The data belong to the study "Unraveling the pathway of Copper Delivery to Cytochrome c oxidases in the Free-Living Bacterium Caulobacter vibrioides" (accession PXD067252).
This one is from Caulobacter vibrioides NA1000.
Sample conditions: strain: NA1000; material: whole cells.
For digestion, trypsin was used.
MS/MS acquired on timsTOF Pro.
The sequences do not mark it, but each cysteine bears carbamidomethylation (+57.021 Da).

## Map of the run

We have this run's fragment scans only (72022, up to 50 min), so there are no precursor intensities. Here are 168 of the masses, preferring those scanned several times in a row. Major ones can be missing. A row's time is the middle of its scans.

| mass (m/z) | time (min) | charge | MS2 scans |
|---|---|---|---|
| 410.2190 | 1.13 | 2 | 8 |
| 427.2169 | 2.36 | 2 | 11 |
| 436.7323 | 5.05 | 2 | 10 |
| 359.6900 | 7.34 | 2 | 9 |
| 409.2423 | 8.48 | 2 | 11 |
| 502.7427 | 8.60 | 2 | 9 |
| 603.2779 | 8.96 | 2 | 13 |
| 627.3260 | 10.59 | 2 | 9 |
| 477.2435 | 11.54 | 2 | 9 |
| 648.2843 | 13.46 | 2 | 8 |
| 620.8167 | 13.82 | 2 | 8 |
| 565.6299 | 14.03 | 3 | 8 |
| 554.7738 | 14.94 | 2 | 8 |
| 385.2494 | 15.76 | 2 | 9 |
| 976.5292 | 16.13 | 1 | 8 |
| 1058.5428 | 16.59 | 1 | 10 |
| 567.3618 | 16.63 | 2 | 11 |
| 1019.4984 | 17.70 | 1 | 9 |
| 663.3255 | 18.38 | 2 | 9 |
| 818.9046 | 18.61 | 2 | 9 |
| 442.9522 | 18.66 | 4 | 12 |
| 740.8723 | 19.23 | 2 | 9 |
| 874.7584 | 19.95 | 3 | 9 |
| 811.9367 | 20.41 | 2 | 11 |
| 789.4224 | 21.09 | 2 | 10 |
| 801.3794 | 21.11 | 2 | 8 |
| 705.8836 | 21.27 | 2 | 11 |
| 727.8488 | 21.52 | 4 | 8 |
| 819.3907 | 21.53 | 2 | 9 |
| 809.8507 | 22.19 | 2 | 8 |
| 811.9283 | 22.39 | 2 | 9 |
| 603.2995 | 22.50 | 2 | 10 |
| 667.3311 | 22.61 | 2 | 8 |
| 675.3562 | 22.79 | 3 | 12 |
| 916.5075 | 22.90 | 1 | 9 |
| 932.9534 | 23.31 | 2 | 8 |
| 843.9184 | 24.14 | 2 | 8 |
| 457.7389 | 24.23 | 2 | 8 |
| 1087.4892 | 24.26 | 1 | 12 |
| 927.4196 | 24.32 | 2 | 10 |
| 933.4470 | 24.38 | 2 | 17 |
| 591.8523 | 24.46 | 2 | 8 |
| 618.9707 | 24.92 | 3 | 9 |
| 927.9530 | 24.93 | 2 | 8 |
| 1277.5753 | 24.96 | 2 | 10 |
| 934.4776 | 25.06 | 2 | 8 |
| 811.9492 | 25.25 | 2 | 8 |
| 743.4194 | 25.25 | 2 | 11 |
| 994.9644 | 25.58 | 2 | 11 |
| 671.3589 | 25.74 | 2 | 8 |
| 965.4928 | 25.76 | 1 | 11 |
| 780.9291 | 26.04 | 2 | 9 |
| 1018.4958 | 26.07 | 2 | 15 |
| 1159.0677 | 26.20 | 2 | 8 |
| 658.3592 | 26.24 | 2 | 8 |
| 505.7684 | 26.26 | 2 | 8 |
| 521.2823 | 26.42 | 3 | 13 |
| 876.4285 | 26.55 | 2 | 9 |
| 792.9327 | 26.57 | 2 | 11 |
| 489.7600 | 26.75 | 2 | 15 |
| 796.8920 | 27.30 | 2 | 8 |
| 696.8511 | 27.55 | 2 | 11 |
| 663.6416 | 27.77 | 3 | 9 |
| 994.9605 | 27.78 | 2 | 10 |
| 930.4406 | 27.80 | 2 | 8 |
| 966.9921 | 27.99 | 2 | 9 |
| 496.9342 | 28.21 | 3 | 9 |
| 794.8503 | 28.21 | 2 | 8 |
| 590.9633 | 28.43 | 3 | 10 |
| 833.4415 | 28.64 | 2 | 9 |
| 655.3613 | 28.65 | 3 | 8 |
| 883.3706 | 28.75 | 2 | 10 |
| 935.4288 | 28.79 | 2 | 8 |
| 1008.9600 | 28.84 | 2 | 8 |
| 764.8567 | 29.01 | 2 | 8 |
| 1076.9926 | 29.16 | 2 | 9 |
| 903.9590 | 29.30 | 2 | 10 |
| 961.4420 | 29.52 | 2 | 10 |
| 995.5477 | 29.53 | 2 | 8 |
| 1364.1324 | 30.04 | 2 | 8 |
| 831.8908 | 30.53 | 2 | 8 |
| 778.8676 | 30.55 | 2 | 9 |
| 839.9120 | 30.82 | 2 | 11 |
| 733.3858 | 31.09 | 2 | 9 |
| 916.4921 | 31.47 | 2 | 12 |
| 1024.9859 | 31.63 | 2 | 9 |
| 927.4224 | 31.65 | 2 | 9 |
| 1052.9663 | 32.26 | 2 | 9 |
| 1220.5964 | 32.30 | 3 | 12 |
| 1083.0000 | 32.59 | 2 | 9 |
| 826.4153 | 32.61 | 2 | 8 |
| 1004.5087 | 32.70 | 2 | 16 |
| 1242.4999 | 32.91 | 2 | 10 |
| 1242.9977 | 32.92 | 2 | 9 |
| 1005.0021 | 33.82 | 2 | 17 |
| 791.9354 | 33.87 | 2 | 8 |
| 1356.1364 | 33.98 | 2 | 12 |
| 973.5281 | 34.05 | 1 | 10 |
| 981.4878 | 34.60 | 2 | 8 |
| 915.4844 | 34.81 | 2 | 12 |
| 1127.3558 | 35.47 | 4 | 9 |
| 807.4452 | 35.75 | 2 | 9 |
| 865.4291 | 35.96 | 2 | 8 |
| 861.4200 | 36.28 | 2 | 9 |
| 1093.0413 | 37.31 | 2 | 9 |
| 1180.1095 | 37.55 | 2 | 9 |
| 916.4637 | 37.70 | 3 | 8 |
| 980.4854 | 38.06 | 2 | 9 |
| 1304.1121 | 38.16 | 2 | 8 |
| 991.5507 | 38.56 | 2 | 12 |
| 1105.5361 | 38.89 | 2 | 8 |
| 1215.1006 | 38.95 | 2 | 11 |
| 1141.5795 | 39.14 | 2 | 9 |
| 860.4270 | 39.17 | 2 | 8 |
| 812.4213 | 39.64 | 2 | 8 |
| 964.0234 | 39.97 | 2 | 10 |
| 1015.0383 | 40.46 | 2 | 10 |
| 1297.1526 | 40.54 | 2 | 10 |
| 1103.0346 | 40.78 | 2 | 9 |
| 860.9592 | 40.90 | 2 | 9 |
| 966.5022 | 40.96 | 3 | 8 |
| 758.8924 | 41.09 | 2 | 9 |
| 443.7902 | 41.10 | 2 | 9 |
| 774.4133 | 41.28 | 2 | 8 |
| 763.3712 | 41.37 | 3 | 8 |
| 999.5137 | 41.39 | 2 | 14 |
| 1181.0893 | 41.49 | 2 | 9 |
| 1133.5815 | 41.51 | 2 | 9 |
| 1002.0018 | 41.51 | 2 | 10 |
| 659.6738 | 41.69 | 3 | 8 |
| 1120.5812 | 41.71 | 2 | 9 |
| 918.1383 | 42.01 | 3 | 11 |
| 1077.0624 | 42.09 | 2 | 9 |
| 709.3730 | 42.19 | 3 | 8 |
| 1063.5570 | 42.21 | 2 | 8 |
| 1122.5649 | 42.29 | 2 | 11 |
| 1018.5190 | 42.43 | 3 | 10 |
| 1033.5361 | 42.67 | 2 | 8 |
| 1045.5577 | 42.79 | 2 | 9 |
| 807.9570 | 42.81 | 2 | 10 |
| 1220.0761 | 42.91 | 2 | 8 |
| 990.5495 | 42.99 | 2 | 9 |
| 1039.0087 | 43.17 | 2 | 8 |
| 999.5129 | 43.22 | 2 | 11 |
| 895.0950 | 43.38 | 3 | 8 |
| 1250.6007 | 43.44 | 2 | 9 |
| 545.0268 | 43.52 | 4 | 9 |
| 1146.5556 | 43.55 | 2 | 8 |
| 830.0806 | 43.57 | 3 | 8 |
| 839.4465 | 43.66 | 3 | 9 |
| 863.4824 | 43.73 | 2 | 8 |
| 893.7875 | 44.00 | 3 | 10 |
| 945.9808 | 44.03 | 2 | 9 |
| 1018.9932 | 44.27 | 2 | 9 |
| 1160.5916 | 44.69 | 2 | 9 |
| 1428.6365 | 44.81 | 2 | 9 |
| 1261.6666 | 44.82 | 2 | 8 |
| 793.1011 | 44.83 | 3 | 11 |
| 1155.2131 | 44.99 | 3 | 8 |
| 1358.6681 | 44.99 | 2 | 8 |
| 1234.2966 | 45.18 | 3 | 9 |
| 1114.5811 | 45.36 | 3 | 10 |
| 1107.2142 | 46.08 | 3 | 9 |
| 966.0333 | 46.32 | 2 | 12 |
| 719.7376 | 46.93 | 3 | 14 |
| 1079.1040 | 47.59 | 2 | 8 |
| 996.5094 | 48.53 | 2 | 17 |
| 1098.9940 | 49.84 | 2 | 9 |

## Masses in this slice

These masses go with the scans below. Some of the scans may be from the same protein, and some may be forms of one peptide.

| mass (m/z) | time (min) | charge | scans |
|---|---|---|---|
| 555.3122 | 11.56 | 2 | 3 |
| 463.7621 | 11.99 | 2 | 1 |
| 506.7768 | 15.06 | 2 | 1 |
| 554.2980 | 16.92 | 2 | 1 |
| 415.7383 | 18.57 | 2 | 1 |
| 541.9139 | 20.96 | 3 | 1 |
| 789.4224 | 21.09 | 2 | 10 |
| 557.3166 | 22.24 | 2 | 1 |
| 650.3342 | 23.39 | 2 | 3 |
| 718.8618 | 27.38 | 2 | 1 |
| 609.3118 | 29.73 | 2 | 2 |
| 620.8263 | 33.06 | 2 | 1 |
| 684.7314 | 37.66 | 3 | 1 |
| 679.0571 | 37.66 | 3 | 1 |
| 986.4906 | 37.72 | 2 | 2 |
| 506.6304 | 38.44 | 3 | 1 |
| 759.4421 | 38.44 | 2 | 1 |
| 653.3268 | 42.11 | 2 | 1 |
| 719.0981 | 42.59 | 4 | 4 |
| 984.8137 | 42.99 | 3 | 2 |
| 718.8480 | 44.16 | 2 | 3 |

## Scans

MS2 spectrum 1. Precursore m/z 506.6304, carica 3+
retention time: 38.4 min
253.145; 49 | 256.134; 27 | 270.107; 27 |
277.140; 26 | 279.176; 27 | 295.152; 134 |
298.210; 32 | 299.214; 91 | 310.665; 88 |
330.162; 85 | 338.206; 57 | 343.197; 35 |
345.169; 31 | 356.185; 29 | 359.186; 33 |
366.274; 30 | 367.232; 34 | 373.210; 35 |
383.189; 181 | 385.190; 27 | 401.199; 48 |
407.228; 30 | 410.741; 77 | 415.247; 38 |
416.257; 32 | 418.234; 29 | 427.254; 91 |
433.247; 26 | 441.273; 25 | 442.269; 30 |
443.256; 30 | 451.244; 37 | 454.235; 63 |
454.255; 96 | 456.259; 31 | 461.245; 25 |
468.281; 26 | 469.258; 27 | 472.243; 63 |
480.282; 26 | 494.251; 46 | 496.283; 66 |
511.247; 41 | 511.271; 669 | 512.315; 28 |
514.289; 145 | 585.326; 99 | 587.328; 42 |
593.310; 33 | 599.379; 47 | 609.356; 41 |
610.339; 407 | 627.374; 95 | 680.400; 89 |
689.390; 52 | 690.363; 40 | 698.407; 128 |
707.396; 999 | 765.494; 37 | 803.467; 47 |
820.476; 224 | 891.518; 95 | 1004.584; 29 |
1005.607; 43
Fragment annotation: y4 454.255, y5 511.271, y6 610.339, y7 707.396, y8 820.476, y8(2+) 410.741, y9 891.518, y10 1004.584, b4 401.199, b5 514.289, b6 627.374, b7 698.407, y2-17 295.152, y5-17 494.251, y6-17 593.310, y7-17 690.363, y8-17 803.467, b4-18 383.189, b5-18 496.283, b6-18 609.356, b7-18 680.400, a4 373.210, a6 599.379, internal LLA 298.210, internal SEL 330.162, internal LPVG 367.232, internal ELLA 427.254
Candidate sequences:
- LASELLALPVGAAHR 99%

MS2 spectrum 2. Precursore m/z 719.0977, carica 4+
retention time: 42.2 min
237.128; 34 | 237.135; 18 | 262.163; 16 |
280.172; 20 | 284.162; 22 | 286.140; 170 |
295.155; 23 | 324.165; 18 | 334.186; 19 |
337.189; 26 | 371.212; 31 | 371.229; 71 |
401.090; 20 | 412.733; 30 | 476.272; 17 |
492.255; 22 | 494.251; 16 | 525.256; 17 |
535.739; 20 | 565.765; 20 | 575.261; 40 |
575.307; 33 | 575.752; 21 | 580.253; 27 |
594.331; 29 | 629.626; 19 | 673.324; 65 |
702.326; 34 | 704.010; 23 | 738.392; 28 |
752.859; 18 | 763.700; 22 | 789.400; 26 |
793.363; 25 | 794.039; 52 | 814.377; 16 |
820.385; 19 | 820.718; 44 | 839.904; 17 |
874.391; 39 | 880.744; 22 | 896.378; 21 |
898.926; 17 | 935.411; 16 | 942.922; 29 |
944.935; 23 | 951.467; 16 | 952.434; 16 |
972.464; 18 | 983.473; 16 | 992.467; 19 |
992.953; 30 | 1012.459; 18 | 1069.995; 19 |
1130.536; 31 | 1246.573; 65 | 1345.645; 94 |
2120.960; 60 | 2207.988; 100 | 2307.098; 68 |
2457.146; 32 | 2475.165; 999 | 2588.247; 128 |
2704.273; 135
Fragment annotation: y8 1012.459, y9(2+) 575.261, y10 1246.573, y11 1345.645, y11(2+) 673.324, y15(2+) 942.922, y16(2+) 992.467, y17 2120.960, y18 2207.988, y19 2307.098, y20(3+) 793.363, y21 2475.165, y22 2588.247, b3 286.140, y2-17 295.155, y21-18 2457.146, internal HV 237.135, internal VSH 324.165, internal VPH 334.186, internal PAVSH 492.255
Candidate sequences:
- GLDIPAVSHVFNYDVPHHADDYVHR 99%

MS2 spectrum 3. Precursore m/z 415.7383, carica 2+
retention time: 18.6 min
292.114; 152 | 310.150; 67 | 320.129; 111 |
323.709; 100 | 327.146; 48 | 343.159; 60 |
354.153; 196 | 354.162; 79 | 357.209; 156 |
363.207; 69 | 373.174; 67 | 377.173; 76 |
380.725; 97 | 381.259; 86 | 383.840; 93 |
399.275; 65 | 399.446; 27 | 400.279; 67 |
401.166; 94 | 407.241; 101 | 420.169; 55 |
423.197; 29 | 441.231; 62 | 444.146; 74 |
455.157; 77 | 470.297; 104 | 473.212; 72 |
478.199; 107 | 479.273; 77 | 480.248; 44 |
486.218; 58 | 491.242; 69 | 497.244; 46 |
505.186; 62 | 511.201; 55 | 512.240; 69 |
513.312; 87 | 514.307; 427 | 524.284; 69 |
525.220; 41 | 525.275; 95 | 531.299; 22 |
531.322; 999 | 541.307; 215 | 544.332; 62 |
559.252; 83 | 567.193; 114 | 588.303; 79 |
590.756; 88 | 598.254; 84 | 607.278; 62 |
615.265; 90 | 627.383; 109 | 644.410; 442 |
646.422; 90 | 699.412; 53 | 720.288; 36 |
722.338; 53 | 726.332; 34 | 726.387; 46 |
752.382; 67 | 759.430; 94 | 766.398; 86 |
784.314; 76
Fragment annotation: -
Candidate sequences: no reliable match

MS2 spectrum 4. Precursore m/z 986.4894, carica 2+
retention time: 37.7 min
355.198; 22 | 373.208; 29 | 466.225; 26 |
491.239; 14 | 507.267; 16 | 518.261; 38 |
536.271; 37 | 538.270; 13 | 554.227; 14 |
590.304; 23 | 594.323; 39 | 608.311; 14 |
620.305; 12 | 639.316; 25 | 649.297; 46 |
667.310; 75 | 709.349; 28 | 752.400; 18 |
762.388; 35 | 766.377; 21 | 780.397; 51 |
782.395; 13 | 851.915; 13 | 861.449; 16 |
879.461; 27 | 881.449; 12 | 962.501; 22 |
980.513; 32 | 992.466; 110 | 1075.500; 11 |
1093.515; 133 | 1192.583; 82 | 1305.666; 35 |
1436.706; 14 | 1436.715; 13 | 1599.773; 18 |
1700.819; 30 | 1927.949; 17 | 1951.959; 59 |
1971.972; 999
Fragment annotation: y4 466.225, y5 594.323, y6 709.349, y9 992.466, y10 1093.515, y11 1192.583, y12 1305.666, y13 1436.706, y14 1599.773, y15 1700.819, b4 373.208, b5 536.271, b6 667.310, b7 780.397, b8 879.461, b9 980.513, b15(2+) 782.395, y10-18 1075.500, b4-18 355.198, b5-18 518.261, b6-18 649.297, b7-18 762.388, b8-18 861.449, b9-18 962.501, a6 639.316, a7 752.400, prec 1971.972
Candidate sequences:
- TGITYMLVTPADDKGFDK 99%

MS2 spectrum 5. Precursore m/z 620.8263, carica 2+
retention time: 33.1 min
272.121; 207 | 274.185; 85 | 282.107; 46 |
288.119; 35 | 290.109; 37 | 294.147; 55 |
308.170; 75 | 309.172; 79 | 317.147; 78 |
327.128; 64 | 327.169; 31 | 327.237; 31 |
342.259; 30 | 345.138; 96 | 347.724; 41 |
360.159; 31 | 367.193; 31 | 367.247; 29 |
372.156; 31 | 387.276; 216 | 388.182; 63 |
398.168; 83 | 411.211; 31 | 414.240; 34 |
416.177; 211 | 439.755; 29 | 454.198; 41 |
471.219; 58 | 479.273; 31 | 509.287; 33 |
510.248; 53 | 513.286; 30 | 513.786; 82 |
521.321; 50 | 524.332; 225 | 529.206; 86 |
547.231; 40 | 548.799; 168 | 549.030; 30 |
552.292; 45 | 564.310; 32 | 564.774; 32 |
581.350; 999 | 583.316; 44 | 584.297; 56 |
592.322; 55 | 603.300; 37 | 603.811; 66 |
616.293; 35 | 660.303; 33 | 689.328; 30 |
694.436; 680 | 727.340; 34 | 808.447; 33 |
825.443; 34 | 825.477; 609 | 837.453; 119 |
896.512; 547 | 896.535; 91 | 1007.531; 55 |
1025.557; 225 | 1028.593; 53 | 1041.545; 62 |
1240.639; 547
Fragment annotation: y2 274.185, y3 387.276, y4 524.332, y5 581.350, y6 694.436, y6(2+) 347.724, y7 825.477, y8 896.512, y9 1025.557, y9(2+) 513.286, y10(2+) 548.799, y11(2+) 592.322, b4 345.138, b5 416.177, b7 660.303, y7-17 808.447, y9-18 1007.531, y11-18(2+) 583.316, b4-18 327.128, b5-18 398.168, b6-18 529.206, a4 317.147, a5 388.182, prec 1240.639, internal SAE 288.119, internal IGH 308.170
Candidate sequences:
- GSAEAMIGHLVR 99%

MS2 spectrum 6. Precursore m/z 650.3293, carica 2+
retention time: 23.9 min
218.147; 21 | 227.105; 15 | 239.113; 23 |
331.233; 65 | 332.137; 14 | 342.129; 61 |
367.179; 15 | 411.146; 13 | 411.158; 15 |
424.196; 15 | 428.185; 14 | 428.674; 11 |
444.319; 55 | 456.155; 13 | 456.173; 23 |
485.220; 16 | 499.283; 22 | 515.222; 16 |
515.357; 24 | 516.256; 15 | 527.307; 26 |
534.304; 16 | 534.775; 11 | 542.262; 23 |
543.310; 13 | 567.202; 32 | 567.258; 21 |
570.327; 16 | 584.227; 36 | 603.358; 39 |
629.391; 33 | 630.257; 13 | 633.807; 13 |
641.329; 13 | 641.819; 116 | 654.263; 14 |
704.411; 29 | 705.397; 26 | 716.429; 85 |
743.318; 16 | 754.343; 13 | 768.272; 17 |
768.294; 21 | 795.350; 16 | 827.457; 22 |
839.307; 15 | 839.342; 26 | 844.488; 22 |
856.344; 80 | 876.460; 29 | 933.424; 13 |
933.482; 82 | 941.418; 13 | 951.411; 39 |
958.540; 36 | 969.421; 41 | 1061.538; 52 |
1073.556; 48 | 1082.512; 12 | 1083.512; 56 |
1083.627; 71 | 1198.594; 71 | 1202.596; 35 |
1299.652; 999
Fragment annotation: y5 603.358, y6 704.411, y8 876.460, y9 933.482, y10 1061.538, y11 1198.594, b2 239.113, b3 367.179, b4 424.196, b9 941.418, prec-18(2+) 641.329, prec-17(2+) 641.819, prec 1299.652
Candidate sequences:
- THQGGDTPFLAR 90%

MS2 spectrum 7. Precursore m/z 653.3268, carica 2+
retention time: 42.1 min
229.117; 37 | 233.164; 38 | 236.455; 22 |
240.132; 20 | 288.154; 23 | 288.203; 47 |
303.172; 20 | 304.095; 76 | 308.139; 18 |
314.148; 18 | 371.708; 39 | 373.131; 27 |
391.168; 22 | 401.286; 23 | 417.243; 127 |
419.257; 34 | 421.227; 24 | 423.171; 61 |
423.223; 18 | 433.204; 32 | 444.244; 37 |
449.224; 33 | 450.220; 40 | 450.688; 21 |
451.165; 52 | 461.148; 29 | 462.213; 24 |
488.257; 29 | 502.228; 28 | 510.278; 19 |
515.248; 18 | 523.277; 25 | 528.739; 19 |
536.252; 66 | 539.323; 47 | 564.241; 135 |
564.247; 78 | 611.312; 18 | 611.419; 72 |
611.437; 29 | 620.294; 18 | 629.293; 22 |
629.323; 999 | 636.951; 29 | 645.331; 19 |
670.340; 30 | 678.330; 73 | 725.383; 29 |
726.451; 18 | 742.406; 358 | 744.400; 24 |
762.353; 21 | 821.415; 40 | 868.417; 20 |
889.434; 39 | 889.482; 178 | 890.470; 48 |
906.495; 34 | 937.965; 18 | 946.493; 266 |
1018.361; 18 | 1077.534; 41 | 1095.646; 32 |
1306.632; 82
Fragment annotation: y3 417.243, y5 629.323, y6 742.406, y6(2+) 371.708, y7 889.482, y8 946.493, y9 1077.534, b2 229.117, b5 564.247, y4-17 515.248, y5-18 611.312, y6-17 725.383, a5 536.252, internal DMG 304.095, internal DMGF 451.165
Candidate sequences:
- LDMGFIPDIER 99%

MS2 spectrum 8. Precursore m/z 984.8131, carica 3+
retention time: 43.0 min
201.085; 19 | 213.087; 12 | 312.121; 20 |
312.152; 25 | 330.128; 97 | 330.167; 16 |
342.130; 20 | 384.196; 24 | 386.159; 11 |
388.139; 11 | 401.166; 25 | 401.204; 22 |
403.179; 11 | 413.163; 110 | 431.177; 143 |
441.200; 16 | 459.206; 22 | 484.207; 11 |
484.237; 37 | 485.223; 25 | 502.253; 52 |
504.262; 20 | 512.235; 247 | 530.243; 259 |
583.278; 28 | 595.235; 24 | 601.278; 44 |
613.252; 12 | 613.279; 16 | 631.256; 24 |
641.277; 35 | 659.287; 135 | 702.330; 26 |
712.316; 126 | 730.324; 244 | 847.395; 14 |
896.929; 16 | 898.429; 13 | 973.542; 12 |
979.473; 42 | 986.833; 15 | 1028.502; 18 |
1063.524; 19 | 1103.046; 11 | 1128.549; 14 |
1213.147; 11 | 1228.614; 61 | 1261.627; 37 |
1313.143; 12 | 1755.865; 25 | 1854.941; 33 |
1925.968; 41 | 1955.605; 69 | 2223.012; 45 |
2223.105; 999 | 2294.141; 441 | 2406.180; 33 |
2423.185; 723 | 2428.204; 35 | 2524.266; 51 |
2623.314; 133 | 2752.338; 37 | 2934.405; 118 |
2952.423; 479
Fragment annotation: y11 1228.614, y16 1755.865, y17 1854.941, y18 1925.968, y20(2+) 1063.524, y21 2223.105, y22 2294.141, y23 2423.185, y24(2+) 1261.627, y25 2623.314, y26 2752.338, b2 201.085, b3 330.128, b4 431.177, b5 530.243, b6 659.287, b7 730.324, y21-18(2+) 1103.046, y23-17 2406.180, b3-18 312.121, b4-18 413.163, b5-18 512.235, b6-18 641.277, b7-18 712.316, a4 403.179, a5 502.253, a7 702.330, prec 2952.423, internal ETV-18 312.152, internal ETV 330.167, internal TVEA 401.204, internal EETV 459.206
Candidate sequences:
- AEETVEAPAEAVAEIVDTPAMAEERPAR 90%

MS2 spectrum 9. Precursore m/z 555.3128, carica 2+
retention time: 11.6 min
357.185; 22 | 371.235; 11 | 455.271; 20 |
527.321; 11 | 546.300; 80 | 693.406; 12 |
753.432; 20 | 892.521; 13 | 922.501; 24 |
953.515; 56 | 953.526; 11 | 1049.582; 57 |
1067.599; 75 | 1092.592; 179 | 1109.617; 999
Fragment annotation: y3 371.235, y6 753.432, y7(2+) 455.271, b3 357.185, y7-17 892.521, prec-18(2+) 546.300, prec 1109.617
Candidate sequences:
- AERPERPVR 90%

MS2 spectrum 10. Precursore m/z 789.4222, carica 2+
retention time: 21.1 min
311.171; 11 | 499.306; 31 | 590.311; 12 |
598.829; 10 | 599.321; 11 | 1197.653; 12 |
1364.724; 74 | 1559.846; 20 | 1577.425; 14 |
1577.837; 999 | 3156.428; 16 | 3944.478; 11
Fragment annotation: y4 499.306, y11(2+) 598.829, y13 1364.724, b4 311.171, y11-17(2+) 590.311, prec 1577.837
Candidate sequences:
- AAAPAPTAVEAERPAR 90%

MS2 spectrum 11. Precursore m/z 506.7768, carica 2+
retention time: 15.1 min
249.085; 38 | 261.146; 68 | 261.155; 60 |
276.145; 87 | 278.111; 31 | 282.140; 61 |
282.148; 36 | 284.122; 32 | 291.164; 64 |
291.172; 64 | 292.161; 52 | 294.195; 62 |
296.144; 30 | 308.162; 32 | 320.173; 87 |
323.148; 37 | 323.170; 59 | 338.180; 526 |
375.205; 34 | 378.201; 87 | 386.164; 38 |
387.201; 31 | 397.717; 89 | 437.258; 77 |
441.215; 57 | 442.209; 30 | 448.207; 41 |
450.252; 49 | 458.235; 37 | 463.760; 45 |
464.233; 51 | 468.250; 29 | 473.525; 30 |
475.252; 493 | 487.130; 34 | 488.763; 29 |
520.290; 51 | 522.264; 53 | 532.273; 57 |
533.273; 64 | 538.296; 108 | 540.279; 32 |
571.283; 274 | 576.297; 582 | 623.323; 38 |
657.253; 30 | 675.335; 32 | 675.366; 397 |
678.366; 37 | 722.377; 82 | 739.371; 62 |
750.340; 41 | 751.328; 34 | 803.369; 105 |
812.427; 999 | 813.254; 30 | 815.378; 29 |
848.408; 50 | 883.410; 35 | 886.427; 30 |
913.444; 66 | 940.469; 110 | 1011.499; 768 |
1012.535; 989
Fragment annotation: y3 291.164, y4 378.201, y5 475.252, y6 576.297, y7 675.366, y8 812.427, b3 338.180, b4 437.258, b5 538.296, b7 722.377, y8-18(2+) 397.717, b3-18 320.173, b5-18 520.290, prec 1012.535
Candidate sequences:
- SLHVTPSSGK 99%

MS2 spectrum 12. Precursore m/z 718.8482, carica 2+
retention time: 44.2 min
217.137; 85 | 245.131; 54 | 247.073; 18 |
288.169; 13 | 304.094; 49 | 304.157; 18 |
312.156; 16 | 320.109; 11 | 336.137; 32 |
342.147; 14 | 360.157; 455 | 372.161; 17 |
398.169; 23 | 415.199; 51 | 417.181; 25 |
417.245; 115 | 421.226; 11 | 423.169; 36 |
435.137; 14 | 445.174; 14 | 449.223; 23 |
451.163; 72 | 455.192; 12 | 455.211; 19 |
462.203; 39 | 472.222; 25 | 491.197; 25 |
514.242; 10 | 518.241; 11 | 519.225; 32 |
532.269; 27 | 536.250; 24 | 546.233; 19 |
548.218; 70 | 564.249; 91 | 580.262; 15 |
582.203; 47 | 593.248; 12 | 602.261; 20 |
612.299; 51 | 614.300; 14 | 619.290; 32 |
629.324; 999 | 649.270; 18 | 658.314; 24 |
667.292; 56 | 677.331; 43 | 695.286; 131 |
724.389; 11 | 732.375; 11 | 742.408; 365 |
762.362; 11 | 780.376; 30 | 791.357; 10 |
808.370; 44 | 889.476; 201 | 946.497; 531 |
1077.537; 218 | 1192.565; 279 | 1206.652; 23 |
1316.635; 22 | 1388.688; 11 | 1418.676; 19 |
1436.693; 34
Against scan 7, this peptide measures about 131.04 Da heavier. Shared peaks include scan 7's y3, y5, y6, y7, y8 and y9. Moved by the same mass: scan 7's b2 to 360.157 (b3 here), b5 to 695.286 (b6 here).
Fragment annotation: y2 304.157, y3 417.245, y4 532.269, y5 629.324, y6 742.408, y7 889.476, y8 946.497, y9 1077.537, y10 1192.565, b2 245.131, b3 360.157, b4 491.197, b5 548.218, b6 695.286, b7 808.370, y5-17 612.299, b3-18 342.147, a2 217.137, a6 667.292, a7 780.376, prec 1436.693, internal DM 247.073, internal DMG 304.094, internal MGF 336.137, internal LDMG 417.181, internal MGFI 449.223, internal DMGF 451.163, internal PDIE 455.211
Candidate sequences:
- MLDMGFIPDIER 99%

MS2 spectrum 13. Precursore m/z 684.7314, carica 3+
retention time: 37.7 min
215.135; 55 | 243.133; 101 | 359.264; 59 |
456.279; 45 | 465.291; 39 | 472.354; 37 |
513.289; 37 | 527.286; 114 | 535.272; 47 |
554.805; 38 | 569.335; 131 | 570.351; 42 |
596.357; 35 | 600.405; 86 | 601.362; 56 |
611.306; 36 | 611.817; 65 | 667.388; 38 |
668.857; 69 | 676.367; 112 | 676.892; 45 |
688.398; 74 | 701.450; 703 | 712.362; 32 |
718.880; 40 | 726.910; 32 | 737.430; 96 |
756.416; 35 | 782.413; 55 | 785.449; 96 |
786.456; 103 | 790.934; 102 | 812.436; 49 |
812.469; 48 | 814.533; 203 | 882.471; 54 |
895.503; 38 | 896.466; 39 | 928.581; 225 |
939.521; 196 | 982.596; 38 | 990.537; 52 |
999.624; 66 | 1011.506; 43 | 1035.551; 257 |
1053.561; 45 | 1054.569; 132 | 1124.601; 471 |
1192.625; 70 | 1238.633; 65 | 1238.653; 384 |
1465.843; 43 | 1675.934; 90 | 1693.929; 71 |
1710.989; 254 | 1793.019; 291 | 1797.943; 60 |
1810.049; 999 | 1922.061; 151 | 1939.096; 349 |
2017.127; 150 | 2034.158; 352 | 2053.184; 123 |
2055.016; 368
Fragment annotation: y3 359.264, y4 472.354, y5 600.405, y6 701.450, y7 814.533, y8 928.581, y9 999.624, y16 1710.989, y17 1810.049, y18 1939.096, b2 243.133, b5 569.335, b7 737.430, b9 939.521, b10 1053.561, b10(2+) 527.286, b11 1124.601, b12 1238.653, b13(2+) 676.367, b15(2+) 790.934, b16 1693.929, y8-17(2+) 456.279, y9-17 982.596, y14-18 1465.843, y17-17 1793.019, y18-17 1922.061, b10-18 1035.551, b12-17(2+) 611.306, b15-17(2+) 782.413, b16-18 1675.934, b17-17(2+) 895.503, a2 215.135
Candidate sequences:
- IEVARPATTNANITQLLVK 99%

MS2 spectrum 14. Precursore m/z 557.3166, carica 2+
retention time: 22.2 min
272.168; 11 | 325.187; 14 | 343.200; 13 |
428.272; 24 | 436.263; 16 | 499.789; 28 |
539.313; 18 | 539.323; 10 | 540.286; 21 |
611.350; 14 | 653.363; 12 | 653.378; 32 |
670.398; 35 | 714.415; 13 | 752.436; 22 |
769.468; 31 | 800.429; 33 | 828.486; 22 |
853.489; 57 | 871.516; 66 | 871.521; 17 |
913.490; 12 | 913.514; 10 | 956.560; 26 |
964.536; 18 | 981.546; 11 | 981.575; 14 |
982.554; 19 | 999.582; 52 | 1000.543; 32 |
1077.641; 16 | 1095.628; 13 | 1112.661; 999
Fragment annotation: y7 800.429, y8 913.514, y9 1000.543, b7 752.436
Candidate sequences:
- LSITSHIQSK 90%
Likely co-fragmented peptide: LQTVLERPR, charge 2, m/z 556.33; its peaks: b3 343.200, y3 428.272, y5 670.398, y6 769.468

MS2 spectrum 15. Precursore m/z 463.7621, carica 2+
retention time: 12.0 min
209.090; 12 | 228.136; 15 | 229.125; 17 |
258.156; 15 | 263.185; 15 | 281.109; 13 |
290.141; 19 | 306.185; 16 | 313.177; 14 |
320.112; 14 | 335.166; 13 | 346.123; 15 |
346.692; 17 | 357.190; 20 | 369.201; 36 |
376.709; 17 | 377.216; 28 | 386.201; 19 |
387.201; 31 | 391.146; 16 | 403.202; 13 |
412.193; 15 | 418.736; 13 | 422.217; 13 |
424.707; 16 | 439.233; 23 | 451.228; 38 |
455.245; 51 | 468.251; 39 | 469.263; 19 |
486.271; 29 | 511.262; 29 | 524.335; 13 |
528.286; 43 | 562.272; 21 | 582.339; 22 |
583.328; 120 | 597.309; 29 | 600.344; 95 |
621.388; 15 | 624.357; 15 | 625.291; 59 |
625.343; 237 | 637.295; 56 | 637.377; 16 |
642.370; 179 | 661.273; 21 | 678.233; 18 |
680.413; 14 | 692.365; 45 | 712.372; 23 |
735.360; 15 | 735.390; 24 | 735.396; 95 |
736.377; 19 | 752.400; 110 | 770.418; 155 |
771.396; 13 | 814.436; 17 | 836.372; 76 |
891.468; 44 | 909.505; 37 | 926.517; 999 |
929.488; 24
Fragment annotation: y2 290.141, y5 642.370, y6 770.418, b6 637.377, b7 752.400, b7(2+) 376.709, y4-17 528.286, y5-18 624.357, y5-17 625.343, y5-17(2+) 313.177, b7-17 735.390, prec-17(2+) 455.245, prec 926.517, internal PVRD 468.251
Candidate sequences:
- GVQPVRDR 90%

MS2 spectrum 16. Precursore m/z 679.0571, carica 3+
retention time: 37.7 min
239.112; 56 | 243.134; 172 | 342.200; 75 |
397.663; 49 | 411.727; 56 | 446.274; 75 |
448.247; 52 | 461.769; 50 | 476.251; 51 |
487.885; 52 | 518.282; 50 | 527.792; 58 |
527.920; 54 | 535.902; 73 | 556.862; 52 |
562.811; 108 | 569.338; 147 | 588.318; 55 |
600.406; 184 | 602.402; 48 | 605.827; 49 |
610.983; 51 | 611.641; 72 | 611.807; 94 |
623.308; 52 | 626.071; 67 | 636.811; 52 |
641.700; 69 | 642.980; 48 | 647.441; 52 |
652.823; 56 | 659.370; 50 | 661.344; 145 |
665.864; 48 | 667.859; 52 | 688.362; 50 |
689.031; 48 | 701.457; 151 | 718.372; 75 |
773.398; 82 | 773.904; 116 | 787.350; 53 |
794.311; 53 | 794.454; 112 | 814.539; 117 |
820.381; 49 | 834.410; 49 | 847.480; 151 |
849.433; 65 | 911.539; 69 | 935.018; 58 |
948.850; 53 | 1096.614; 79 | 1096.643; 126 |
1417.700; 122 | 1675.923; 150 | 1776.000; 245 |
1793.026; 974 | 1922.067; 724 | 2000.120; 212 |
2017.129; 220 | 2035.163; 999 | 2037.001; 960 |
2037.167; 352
Against scan 13, this peptide measures about 17.02 Da lighter. Recurring here: that scan's b2, b5, y5, y6 and y7. Moved by the same mass, divided by the ion's charge: scan 13's b13(2+) to 667.859, y8 to 911.539, y17 to 1793.026, y18 to 1922.067.
Fragment annotation: y5 600.406, y6 701.457, y7 814.539, y8 911.539, y10 1096.643, y16(2+) 847.480, y17 1793.026, y18 1922.067, b2 243.134, b3 342.200, b5 569.338, b11(2+) 562.811, b13(2+) 667.859, b14(2+) 718.372, y16-18 1675.923, y17-17 1776.000, b10-18(2+) 518.282, b15-18(2+) 773.398, b15-17(2+) 773.904, prec 2035.163
Candidate sequences:
- IEVARPATTNAN(-17.03)ITQLLVK 80%
- IEVARPATTN(-17.03)ANITQLLVK 5%

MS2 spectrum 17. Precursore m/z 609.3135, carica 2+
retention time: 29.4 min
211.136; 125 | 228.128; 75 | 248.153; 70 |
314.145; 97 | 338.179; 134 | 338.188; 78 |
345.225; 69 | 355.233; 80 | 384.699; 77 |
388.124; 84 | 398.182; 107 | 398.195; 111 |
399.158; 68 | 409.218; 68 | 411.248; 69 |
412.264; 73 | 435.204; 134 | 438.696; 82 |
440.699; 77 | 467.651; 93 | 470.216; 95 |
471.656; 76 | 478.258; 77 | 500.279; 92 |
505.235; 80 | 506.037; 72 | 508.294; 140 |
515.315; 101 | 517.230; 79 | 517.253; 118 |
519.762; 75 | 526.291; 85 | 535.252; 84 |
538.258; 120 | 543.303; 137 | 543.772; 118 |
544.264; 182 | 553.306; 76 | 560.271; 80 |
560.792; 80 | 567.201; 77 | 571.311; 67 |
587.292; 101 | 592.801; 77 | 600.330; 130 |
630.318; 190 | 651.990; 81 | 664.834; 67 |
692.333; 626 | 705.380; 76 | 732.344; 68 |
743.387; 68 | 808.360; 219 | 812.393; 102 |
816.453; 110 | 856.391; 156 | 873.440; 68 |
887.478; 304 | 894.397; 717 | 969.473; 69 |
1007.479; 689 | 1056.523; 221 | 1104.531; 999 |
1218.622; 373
Fragment annotation: y2 338.179, y3 409.218, y4 538.258, y6 692.333, y8 894.397, y9 1007.479, y10 1104.531, b5 526.291, y8-18(2+) 438.696, y10-18(2+) 543.772, y10-17(2+) 544.264
Candidate sequences:
- LPLSDGPEAYR 99%

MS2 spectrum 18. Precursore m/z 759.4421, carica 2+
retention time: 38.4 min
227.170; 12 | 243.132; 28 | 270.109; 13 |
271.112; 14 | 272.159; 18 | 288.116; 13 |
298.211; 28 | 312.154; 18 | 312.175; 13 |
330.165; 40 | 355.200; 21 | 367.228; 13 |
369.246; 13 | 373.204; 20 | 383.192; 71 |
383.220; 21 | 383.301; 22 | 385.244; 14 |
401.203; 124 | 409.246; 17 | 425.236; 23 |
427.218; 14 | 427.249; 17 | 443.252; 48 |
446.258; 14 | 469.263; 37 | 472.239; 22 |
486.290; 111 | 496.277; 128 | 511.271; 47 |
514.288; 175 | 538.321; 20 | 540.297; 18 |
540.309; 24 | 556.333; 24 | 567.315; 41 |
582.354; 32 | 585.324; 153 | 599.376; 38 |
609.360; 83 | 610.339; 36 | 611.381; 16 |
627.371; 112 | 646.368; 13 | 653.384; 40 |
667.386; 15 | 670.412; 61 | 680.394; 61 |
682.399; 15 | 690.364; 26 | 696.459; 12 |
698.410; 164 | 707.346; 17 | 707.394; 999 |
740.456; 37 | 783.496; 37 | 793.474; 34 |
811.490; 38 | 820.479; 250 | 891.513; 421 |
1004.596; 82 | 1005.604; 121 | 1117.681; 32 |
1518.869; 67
Same neutral mass as scan 1, at another charge and at about the same time. Shared peaks include that scan's b6, b7, y5, y6, y7, y8, y9 and y10.
Fragment annotation: y2 312.175, y3 383.220, y5 511.271, y6 610.339, y7 707.394, y8 820.479, y9 891.513, y9(2+) 446.258, y10 1004.596, y11 1117.681, y13(2+) 667.386, b3 272.159, b4 401.203, b5 514.288, b6 627.371, b7 698.410, b8 811.490, y7-17 690.364, b4-18 383.192, b5-18 496.277, b6-18 609.360, b7-18 680.394, b8-18 793.474, a4 373.204, a5 486.290, a6 599.376, a7 670.412, a8 783.496, internal EL 243.132, internal ASE-18 270.109, internal ASE 288.116, internal LLA 298.211, internal SEL-18 312.154, internal SEL 330.165, internal SELL 443.252
Candidate sequences:
- LASELLALPVGAAHR 99%

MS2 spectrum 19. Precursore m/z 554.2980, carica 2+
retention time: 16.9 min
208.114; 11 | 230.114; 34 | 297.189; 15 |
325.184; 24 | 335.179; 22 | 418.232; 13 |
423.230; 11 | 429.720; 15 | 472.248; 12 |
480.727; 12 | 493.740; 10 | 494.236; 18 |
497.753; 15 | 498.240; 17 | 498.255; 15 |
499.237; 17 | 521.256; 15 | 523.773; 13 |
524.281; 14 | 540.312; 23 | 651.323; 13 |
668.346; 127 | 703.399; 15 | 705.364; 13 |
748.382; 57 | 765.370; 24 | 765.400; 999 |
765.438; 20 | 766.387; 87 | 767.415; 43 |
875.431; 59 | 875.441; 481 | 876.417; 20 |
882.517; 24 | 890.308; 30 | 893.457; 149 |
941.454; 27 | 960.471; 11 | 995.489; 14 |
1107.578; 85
Fragment annotation: y4 498.240, y6 668.346, y7 765.400, y8 893.457, y9(2+) 497.753, y6-17 651.323, y8-18 875.441, b3-18 325.184, internal TQ 230.114, y9(2+) isotope 498.255
Candidate sequences:
- LTQPIGDHAR 99%

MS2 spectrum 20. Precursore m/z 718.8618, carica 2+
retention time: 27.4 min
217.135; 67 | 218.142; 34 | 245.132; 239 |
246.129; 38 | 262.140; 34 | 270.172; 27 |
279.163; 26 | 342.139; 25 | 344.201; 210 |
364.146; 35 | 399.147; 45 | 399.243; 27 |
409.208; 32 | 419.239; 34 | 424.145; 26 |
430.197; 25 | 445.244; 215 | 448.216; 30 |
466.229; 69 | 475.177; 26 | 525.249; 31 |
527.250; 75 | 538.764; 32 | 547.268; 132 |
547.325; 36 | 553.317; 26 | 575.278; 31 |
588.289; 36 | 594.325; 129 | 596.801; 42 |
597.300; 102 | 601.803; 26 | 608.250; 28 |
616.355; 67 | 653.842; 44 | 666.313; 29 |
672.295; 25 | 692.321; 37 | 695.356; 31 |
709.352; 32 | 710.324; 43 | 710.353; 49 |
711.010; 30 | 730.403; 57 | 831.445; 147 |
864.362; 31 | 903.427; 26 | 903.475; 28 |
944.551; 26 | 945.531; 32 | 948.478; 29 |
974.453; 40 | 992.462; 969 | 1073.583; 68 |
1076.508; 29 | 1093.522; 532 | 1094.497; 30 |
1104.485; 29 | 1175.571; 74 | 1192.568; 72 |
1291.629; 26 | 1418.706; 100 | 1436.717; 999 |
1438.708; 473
Relative to scan 4, this peptide measures about 535.26 Da lighter. Shared peaks include scan 4's y4, y5, y6, y9, y10 and y11. Moved by the same mass: scan 4's b8 to 344.201 (b3 here).
Fragment annotation: y2 262.140, y3 409.208, y4 466.229, y5 594.325, y6 709.352, y8(2+) 448.216, y9 992.462, y10 1093.522, y10(2+) 547.268, y11 1192.568, y11(2+) 596.801, b2 245.132, b3 344.201, b4 445.244, b11 1175.571, b11(2+) 588.289, y6-17 692.321, y9-18 974.453, y10-17 1076.508, a2 217.135, prec-17(2+) 710.353, prec 1436.717, internal PADDK 527.250
Candidate sequences:
- MLVTPADDKGFDK 99%

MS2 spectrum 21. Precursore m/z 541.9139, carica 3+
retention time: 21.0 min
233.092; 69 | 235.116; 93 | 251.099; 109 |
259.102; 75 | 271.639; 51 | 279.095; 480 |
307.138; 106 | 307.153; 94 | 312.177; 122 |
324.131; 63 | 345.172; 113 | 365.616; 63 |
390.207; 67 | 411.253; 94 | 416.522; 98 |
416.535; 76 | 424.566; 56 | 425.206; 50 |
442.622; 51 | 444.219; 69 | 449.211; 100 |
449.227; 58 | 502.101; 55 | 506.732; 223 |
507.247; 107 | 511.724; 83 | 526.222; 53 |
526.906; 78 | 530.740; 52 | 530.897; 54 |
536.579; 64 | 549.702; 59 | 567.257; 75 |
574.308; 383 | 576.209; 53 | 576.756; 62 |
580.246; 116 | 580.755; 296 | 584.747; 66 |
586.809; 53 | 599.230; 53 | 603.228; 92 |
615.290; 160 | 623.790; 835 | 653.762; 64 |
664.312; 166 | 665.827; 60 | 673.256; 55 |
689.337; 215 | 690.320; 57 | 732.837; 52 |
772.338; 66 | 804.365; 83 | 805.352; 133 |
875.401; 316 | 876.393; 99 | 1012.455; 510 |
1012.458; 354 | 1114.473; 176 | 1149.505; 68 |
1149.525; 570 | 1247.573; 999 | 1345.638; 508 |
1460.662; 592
Fragment annotation: y2 312.177, y3 411.253, y4 574.308, y5 689.337, y5(2+) 345.172, y6 804.365, y7 875.401, y8 1012.458, y8(2+) 506.732, y9 1149.525, y10(2+) 623.790, y11 1345.638, y12 1460.662, b2 279.095, y11-18(2+) 664.312, a2 251.099, internal PH 235.116, internal HAD 324.131, internal DVPH 449.211
Candidate sequences:
- YDVPHHADDYVHR 99%

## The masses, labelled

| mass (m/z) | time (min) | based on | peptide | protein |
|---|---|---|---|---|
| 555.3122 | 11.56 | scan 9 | AERPERPVR | rhlB |
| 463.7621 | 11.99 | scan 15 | GVQPVRDR | rhlB |
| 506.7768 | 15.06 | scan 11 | SLHVTPSSGK | Cyanophycinase (A0A0H3C454) |
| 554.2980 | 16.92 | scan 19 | LTQPIGDHAR | Cyanophycinase (A0A0H3C454) |
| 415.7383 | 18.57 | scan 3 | no label | - |
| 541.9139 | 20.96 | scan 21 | YDVPHHADDYVHR | rhlB |
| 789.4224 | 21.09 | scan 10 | AAAPAPTAVEAERPAR | rhlB |
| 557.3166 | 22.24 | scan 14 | LSITSHIQSK | Cyanophycinase (A0A0H3C454) |
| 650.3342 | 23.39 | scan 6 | THQGGDTPFLAR | Cyanophycinase (A0A0H3C454) |
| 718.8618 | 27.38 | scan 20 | MLVTPADDKGFDK | rhlB |
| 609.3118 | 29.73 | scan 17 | LPLSDGPEAYR | Sorbitol dehydrogenase (A0A0H3CDG6) |
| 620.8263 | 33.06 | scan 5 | GSAEAMIGHLVR | Cyanophycinase (A0A0H3C454) |
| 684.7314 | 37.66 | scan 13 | IEVARPATTNANITQLLVK | rhlB |
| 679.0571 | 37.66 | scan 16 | IEVARPATTNAN(-17.03)ITQLLVK (site uncertain) | rhlB |
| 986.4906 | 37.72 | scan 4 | TGITYMLVTPADDKGFDK | rhlB |
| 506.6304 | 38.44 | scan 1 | LASELLALPVGAAHR | Cyanophycinase (A0A0H3C454) |
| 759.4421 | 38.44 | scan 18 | LASELLALPVGAAHR | Cyanophycinase (A0A0H3C454) |
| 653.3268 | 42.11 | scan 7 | LDMGFIPDIER | rhlB |
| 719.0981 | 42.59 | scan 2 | GLDIPAVSHVFNYDVPHHADDYVHR | rhlB |
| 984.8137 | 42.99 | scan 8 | AEETVEAPAEAVAEIVDTPAMAEERPAR | rhlB |
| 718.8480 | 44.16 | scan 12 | MLDMGFIPDIER | rhlB |

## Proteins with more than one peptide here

- Scans 1, 5, 6, 11, 14, 18 and 19: 6 peptides of Cyanophycinase (CCNA_00613, A0A0H3C454). These scans cover residues 111-122, 186-197, 350-359, 376-400 and 432-441 of its 447 residues.
- Scans 2, 4, 7, 8, 9, 10, 12, 13, 15, 16, 20 and 21: 11 peptides of DEAD-box ATP-dependent RNA helicase RhpA (rhlB, A0A0H3C8I9). These scans cover residues 159-170, 206-224, 309-333, 343-360, 420-447 and 459-491 of its 517 residues.